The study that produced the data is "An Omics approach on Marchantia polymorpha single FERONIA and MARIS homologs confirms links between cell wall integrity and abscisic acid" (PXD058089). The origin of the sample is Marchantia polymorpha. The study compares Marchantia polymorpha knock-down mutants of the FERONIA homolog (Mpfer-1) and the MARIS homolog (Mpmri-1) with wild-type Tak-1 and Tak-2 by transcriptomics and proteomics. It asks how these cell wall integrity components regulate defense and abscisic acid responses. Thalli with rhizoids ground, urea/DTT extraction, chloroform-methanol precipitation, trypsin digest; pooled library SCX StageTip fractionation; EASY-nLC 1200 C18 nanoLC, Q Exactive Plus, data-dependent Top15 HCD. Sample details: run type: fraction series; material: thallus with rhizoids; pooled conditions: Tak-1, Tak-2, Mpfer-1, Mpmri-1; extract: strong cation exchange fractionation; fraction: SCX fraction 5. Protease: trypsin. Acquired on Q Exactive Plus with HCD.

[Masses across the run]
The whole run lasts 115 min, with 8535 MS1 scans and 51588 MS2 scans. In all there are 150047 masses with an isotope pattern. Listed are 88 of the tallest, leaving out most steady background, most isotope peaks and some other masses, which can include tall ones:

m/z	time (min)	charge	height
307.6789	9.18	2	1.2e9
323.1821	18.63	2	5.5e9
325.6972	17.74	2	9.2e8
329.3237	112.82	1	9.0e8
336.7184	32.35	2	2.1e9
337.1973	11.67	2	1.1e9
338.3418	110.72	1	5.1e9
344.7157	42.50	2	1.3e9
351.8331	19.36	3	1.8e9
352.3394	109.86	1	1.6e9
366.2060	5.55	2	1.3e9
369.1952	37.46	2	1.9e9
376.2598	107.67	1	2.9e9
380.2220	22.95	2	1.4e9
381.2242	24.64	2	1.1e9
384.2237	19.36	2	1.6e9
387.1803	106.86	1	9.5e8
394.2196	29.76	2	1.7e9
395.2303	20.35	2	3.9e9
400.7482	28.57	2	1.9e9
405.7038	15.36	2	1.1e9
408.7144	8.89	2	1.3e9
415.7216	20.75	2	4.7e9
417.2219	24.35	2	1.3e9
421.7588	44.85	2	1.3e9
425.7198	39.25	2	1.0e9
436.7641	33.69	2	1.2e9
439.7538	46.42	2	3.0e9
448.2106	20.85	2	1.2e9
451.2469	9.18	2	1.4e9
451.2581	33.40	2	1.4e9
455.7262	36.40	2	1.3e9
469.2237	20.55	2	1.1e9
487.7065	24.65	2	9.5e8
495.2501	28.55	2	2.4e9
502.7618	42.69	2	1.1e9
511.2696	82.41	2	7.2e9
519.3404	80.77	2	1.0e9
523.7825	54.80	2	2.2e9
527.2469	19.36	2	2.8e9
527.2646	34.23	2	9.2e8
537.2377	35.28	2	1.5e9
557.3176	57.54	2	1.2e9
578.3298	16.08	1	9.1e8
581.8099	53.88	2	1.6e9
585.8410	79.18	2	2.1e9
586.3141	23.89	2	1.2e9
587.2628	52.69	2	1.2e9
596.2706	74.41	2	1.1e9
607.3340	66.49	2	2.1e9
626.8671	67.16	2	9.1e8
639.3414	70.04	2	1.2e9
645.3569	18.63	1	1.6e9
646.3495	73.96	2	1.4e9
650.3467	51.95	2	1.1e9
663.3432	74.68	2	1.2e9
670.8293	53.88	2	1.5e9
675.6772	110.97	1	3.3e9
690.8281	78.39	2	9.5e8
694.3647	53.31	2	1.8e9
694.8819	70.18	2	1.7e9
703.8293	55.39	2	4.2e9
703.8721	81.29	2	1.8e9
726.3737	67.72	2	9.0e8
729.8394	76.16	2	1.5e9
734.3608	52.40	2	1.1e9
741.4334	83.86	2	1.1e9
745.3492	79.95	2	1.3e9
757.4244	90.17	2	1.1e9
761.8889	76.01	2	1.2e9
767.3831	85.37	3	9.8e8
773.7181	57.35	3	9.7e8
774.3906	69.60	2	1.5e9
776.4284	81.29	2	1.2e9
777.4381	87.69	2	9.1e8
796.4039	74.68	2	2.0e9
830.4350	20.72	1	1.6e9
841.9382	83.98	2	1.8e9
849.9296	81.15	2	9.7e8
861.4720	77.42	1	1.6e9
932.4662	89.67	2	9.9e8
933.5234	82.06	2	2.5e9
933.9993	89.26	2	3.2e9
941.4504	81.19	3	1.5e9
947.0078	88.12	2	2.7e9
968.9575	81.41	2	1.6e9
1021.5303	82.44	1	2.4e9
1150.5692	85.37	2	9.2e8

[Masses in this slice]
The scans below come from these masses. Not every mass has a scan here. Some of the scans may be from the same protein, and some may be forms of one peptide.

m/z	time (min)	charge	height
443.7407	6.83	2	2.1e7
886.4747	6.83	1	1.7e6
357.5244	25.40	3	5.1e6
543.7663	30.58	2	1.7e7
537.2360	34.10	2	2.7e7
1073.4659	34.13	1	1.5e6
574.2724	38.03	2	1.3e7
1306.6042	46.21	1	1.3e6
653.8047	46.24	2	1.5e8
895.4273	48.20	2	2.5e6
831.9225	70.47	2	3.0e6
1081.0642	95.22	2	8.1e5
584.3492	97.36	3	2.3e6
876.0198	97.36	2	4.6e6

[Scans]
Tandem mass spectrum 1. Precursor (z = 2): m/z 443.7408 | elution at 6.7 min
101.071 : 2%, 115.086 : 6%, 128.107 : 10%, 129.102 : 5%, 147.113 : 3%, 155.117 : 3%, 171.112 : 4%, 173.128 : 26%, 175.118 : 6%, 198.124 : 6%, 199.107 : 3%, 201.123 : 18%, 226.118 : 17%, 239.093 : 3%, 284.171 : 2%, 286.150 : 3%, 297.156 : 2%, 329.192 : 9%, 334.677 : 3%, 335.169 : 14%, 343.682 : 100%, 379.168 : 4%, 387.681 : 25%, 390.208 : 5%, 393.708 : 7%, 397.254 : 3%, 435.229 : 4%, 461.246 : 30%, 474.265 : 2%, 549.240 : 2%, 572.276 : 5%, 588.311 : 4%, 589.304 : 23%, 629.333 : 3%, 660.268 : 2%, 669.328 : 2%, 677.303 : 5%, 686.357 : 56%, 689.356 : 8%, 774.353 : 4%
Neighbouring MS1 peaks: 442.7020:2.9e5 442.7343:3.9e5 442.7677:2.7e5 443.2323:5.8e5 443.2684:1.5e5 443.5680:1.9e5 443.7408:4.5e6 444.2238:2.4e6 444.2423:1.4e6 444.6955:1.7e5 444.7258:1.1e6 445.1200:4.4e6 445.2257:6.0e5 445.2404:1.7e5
Possible peptides:
  VTPQATNR (0.99)
From: Chitin-binding type-1 domain-containing protein (Mp_4g01780, A0AAF6B5A4)
Peak identities: y1 175.12; y3 390.21; y4 461.25; y5 589.30; y6 686.36; y6^2 343.68; b2 201.12; y5-NH3 572.28; y5-H2O^2 286.15; y6-NH3 669.33; y6-H2O^2 334.68; y6-NH3^2 335.17; a2 173.13; p-NH3^2 435.23; int TP-CO 171.11; int PQ-CO 198.12; int TP 199.11; int PQ 226.12; int PQA 297.16; imm. Q 101.07

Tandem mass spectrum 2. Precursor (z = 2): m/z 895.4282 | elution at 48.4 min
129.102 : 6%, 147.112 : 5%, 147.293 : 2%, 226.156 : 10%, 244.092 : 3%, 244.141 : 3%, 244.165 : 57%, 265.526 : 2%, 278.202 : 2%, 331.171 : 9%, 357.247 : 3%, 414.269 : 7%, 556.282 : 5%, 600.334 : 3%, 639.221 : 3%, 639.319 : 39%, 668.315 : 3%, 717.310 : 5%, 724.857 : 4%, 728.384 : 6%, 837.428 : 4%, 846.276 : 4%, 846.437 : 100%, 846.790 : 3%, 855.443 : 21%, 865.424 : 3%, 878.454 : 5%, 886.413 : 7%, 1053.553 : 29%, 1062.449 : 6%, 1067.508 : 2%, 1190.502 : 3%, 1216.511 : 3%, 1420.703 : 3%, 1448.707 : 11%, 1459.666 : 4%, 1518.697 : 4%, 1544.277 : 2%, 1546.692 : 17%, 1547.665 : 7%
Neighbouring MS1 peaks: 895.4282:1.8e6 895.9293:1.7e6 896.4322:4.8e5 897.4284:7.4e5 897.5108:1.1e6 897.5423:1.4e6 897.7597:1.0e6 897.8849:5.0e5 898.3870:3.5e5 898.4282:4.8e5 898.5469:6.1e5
Possible peptides:
  SSRPQT[+79.9663]PEVGAGEGLPK (0.99)
From: Uncharacterized protein (AXG93_517s1380, A0A176VJN6)
Peak identities: y1 147.11; y2 244.17; y3 357.25; y4 414.27; y6 600.33; y8 728.38; y11 1053.55; y14 1459.67; b3 331.17; b5 556.28; b9 1062.45; b11 1190.50; b14^2 717.31; b15 1546.69; y1-H2O 129.10; y2-H2O 226.16; b6-H3PO4 639.32; b8-H3PO4 865.42; b14-H3PO4^2 668.32; b15-H3PO4 1448.71; b15-H3PO4^2 724.86; a15 1518.70; p-H3PO4^2 846.44; p-H2O^2 886.41; int GEG 244.09; int SR 244.14

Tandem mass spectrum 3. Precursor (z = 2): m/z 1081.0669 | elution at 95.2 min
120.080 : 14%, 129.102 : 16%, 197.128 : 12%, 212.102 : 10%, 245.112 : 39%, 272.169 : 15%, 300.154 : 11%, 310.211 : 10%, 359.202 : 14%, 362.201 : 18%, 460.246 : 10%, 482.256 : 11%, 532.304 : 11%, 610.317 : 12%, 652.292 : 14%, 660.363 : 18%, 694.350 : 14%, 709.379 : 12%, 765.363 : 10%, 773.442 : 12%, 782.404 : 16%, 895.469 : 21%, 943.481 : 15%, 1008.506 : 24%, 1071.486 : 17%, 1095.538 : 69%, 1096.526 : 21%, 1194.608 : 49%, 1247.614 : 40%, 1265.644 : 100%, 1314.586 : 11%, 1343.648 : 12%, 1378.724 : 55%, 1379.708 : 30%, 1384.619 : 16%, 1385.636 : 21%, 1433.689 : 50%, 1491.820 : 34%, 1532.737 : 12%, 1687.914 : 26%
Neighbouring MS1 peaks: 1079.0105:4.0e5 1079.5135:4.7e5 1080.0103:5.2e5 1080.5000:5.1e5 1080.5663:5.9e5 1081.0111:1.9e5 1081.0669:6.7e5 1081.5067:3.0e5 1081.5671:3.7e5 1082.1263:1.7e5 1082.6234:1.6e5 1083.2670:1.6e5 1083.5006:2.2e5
Possible peptides:
  GDVSNPVLLAVSNTVSFTSPR with an M+1 precursor (0.99)
From: Purple acid phosphatase (AXG93_291s1130, A0A176VHJ1)
Peak identities: y2 272.17; y3 359.20; y4 460.25; y6 694.35; y9 1008.51; y10 1095.54; y11 1194.61; y12 1265.64; y13 1378.72; y14 1491.82; y16 1687.91; b8 782.40; b7-NH3 652.29; int PV 197.13; int NP 212.10; int PVL 310.21; imm. F 120.08

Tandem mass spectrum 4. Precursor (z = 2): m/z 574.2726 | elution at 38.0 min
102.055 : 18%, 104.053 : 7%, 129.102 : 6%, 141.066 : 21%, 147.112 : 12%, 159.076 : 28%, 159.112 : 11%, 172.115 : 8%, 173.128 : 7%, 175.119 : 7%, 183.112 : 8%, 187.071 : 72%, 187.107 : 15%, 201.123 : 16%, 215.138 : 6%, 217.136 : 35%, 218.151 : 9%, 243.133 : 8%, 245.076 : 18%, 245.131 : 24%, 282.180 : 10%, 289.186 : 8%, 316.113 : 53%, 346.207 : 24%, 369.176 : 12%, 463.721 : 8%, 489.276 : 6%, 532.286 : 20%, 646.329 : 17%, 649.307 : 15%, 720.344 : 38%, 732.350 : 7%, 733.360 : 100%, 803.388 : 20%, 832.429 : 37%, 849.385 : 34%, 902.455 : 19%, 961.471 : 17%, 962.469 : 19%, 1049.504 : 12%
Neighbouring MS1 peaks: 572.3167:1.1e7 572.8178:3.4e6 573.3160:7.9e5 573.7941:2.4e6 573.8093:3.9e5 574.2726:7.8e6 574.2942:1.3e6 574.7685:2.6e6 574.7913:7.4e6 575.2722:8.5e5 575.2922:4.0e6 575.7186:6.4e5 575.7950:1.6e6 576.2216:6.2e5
Possible peptides:
  ADEVSNWGAAK (0.99)
From: Uncharacterized protein (AXG93_517s1380, A0A176VJN6)
Peak identities: y1 147.11; y2 218.15; y3 289.19; y4 346.21; y5 532.29; y6 646.33; y7 733.36; y8 832.43; y9 961.47; b2 187.07; b3 316.11; y1-H2O 129.10; y2-NH3 201.12; a2 159.08; int VS-CO 159.11; int VS 187.11; int DE 245.08; imm. E 102.06; y9 13C 962.47

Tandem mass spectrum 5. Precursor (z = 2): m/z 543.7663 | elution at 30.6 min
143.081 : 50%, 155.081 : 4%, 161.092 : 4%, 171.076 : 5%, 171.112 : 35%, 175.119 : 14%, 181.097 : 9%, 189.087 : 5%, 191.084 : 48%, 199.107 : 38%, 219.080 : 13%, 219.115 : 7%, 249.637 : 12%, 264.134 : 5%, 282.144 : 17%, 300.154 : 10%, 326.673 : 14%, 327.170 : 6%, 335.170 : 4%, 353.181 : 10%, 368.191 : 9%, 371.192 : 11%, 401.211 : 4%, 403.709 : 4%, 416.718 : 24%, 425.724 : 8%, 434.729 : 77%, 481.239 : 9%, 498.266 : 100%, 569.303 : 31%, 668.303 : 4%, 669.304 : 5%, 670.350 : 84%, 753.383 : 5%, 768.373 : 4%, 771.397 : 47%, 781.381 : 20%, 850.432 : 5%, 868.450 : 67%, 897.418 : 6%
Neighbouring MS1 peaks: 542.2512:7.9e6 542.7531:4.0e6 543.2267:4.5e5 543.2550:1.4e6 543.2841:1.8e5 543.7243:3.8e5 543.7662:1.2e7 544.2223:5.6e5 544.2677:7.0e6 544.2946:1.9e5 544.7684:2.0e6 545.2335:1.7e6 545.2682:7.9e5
Possible peptides:
  SMPTTAPPER (0.99)
From: Uncharacterized protein (AXG93_517s1380, A0A176VJN6)
Peak identities: y1 175.12; y3 401.21; y4 498.27; y5 569.30; y6 670.35; y7 771.40; y8 868.45; y8^2 434.73; b2 219.08; y4-NH3 481.24; y6-H2O^2 326.67; y7-H2O 753.38; y8-H2O 850.43; y8-H2O^2 425.72; b7-H2O 668.30; a2 191.08; int PT-CO 171.11; int PT-H2O 181.10; int PT 199.11; int PTT-H2O 282.14; int PTT 300.15; int PTTA 371.19

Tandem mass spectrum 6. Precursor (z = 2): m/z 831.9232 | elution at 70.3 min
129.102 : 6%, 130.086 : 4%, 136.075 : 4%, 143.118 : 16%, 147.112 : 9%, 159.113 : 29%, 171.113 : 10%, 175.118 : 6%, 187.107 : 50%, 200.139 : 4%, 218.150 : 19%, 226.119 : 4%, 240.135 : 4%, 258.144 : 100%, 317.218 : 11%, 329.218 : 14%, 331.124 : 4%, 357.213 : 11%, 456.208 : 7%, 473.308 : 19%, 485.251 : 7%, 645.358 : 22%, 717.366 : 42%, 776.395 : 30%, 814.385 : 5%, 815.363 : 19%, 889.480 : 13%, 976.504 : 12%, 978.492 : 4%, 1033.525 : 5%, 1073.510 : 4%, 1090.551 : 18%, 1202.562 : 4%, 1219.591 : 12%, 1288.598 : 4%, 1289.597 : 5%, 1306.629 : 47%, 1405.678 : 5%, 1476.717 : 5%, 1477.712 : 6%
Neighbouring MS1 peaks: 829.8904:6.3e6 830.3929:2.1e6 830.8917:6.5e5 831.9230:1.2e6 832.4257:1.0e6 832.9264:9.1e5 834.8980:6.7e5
Possible peptides:
  SVAVSENSLMGDGVVAK (0.99)
From: Uncharacterized protein (AXG93_517s1380, A0A176VJN6)
Peak identities: y1 147.11; y2 218.15; y3 317.22; y5 473.31; y7 645.36; y8 776.40; y9 889.48; y10 976.50; y11 1090.55; y12 1219.59; y13 1306.63; y15 1476.72; b2 187.11; b3 258.14; b4 357.21; y1-H2O 129.10; y1-NH3 130.09; y2-H2O 200.14; y12-NH3 1202.56; y13-NH3 1289.60; b3-H2O 240.14; a2 159.11; a4 329.22; int VA-CO 143.12; int VA 171.11; int SEN 331.12; y15 13C 1477.71

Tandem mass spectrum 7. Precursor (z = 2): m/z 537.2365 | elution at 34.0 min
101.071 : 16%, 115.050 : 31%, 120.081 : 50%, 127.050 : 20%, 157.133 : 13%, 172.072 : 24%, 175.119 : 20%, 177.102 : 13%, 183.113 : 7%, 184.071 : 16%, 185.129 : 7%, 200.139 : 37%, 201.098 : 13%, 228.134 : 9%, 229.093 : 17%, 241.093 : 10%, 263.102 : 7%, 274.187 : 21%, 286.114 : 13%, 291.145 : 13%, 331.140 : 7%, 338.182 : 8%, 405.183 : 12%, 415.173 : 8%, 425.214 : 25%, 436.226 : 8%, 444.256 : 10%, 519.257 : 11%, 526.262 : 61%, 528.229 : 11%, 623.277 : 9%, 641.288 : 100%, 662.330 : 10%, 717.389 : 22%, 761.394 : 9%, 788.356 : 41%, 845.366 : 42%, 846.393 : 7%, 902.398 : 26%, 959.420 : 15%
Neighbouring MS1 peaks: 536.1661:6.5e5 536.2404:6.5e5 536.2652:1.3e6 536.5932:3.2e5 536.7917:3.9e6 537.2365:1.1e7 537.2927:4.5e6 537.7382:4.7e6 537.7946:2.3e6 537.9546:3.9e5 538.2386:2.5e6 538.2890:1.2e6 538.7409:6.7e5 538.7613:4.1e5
Possible peptides:
  GGGGGFDTSYR (0.99)
From: Uncharacterized protein (AXG93_517s1380, A0A176VJN6)
Peak identities: y1 175.12; y2 338.18; y3 425.21; y4 526.26; y5 641.29; y6 788.36; y8 902.40; y9 959.42; b2 115.05; b3 172.07; b4 229.09; b5 286.11; y5-H2O 623.28; b6-H2O 415.17; a4 201.10; p-H2O^2 528.23; int FD 263.10; imm. F 120.08

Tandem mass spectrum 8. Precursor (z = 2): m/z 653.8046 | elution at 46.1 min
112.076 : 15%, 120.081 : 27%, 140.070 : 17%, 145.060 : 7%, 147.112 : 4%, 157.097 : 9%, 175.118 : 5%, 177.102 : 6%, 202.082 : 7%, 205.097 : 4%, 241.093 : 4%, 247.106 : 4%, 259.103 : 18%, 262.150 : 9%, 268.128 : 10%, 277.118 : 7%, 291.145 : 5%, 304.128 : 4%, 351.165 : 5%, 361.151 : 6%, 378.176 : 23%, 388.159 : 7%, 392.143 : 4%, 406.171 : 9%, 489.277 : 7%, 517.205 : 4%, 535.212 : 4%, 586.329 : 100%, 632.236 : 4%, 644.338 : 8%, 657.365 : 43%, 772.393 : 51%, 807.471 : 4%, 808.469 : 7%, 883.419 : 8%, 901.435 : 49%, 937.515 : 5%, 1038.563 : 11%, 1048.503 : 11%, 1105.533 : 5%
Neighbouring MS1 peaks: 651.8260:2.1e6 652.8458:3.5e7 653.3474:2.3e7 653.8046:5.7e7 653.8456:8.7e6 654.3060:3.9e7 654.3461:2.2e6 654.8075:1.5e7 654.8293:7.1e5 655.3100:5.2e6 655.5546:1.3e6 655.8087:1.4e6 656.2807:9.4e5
Possible peptides:
  SGGGFEDAPGGISR (0.99)
From: Uncharacterized protein (AXG93_517s1380, A0A176VJN6)
Peak identities: y1 175.12; y2 262.15; y5 489.28; y6 586.33; y7 657.37; y8 772.39; y9 901.44; y10 1048.50; y11 1105.53; b2 145.06; b3 202.08; b4 259.10; b5 406.17; b6 535.21; y9-H2O 883.42; b4-H2O 241.09; b5-H2O 388.16; b6-H2O 517.21; a5 378.18; int GF-CO 177.10; int GF 205.10; int FE 277.12; int FED 392.14; imm. F 120.08

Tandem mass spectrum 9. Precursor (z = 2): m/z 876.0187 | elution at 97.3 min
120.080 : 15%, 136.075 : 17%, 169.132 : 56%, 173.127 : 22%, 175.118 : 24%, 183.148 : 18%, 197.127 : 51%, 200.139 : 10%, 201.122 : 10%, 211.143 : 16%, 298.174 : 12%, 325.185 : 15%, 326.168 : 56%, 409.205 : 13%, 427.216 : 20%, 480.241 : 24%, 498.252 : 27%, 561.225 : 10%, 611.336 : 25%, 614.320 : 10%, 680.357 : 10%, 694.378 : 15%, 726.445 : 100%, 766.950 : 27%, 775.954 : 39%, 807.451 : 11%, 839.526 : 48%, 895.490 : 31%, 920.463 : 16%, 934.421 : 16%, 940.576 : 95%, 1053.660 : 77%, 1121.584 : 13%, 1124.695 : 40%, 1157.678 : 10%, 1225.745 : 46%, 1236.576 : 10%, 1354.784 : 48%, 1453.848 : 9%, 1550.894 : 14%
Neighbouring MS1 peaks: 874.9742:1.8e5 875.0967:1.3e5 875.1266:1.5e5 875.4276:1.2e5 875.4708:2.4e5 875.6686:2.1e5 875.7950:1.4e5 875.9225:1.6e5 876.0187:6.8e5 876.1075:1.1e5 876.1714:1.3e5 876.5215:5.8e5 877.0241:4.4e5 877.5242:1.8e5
Possible peptides:
  SIPVETALTLPLLIDR (0.99)
From: Uncharacterized protein (AXG93_517s1380, A0A176VJN6)
Peak identities: y1 175.12; y6 726.45; y7 839.53; y8 940.58; y9 1053.66; y10 1124.70; y11 1225.75; y12 1354.78; y13 1453.85; y14 1550.89; y14^2 775.95; b2 201.12; b3 298.17; y14-H2O^2 766.95; b7-H2O 680.36; a2 173.13; int PV-CO 169.13; int IP-CO 183.15; int PV 197.13; int IP 211.14; int PVE 326.17; int PVET 427.22; int PVETA 498.25; int PVETAL 611.34

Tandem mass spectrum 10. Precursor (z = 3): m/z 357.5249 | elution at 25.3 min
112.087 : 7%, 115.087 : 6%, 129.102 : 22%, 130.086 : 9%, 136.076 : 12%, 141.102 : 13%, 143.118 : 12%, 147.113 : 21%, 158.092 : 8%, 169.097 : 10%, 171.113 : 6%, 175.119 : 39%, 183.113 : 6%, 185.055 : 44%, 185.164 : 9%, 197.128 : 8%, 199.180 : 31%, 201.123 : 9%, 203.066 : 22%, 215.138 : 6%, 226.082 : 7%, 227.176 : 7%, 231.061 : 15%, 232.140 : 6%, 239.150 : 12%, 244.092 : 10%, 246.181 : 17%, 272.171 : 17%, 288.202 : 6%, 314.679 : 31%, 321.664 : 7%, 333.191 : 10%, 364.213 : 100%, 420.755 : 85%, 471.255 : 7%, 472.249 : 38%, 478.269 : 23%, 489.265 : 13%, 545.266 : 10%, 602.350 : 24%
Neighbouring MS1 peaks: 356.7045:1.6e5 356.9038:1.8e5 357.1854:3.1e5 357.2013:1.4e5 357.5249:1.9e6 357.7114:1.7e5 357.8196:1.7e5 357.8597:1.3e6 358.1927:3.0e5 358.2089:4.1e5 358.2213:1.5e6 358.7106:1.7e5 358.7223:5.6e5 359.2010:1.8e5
Possible peptides:
  DDLVRPAER (0.99)
From: Uncharacterized protein (AXG93_517s1380, A0A176VJN6)
Peak identities: y1 175.12; y4 472.25; y5^2 314.68; y6^2 364.21; y7^2 420.76; y8^2 478.27; b2 231.06; y1-NH3 158.09; a2 203.07; int PA-CO 141.10; int PA 169.10; imm. R-NH3 112.09

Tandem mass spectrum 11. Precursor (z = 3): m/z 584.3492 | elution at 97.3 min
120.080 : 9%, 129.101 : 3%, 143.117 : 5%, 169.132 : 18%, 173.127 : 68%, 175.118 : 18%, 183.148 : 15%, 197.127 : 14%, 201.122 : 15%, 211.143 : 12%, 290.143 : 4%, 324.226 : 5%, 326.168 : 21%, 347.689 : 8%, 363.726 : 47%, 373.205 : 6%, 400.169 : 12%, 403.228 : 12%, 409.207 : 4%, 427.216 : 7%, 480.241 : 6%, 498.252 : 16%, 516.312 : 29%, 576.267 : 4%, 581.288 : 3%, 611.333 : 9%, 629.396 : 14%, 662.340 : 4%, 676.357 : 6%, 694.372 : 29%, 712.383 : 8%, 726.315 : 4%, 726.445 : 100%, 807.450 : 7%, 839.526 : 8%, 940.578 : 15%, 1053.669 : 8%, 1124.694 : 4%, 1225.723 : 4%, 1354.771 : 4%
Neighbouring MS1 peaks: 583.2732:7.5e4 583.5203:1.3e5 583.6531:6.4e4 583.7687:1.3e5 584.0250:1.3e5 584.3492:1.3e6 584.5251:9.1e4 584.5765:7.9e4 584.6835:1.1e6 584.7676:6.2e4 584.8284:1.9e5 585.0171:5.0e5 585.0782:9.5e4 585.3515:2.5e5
Same neutral mass as scan 9, at another charge and at about the same time. The peaks in common include that scan's b2, y1, y6, y7, y8, y9, y10 and y12.
Possible peptides:
  SIPVETALTLPLLIDR (0.99)
From: Uncharacterized protein (AXG93_517s1380, A0A176VJN6)
Peak identities: y1 175.12; y2 290.14; y3 403.23; y4 516.31; y5 629.40; y6 726.45; y6^2 363.73; y7 839.53; y8 940.58; y9 1053.67; y10 1124.69; y12 1354.77; b2 201.12; a2 173.13; int PV-CO 169.13; int IP-CO 183.15; int PV 197.13; int IP 211.14; int LPL 324.23; int PVE 326.17; int PVET 427.22; int PVETA 498.25; int PVETAL 611.33

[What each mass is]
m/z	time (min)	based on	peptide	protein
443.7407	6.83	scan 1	VTPQATNR	Chitin-binding type-1 domain-containing protein (A0AAF6B5A4)
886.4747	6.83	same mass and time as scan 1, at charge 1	VTPQATNR	Chitin-binding type-1 domain-containing protein (A0AAF6B5A4)
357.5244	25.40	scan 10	DDLVRPAER	Uncharacterized protein (A0A176VJN6)
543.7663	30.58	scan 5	SMPTTAPPER	Uncharacterized protein (A0A176VJN6)
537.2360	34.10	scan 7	GGGGGFDTSYR	Uncharacterized protein (A0A176VJN6)
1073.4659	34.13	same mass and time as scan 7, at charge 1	GGGGGFDTSYR	Uncharacterized protein (A0A176VJN6)
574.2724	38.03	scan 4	ADEVSNWGAAK	Uncharacterized protein (A0A176VJN6)
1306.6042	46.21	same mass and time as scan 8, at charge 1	SGGGFEDAPGGISR	Uncharacterized protein (A0A176VJN6)
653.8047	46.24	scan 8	SGGGFEDAPGGISR	Uncharacterized protein (A0A176VJN6)
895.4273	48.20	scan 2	SSRPQT[+79.9663]PEVGAGEGLPK	Uncharacterized protein (A0A176VJN6)
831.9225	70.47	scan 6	SVAVSENSLMGDGVVAK	Uncharacterized protein (A0A176VJN6)
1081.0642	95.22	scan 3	GDVSNPVLLAVSNTVSFTSPR with an M+1 precursor	Purple acid phosphatase (A0A176VHJ1)
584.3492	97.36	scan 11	SIPVETALTLPLLIDR	Uncharacterized protein (A0A176VJN6)
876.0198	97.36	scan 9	SIPVETALTLPLLIDR	Uncharacterized protein (A0A176VJN6)

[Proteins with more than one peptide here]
- Scans 2, 4, 5, 6, 7, 8, 9, 10 and 11: 8 peptides of Uncharacterized protein (AXG93_517s1380, A0A176VJN6). These scans cover residues 253-277, 279-288, 290-300, 319-327, 336-351, 369-385 and 435-451 of its 508 residues.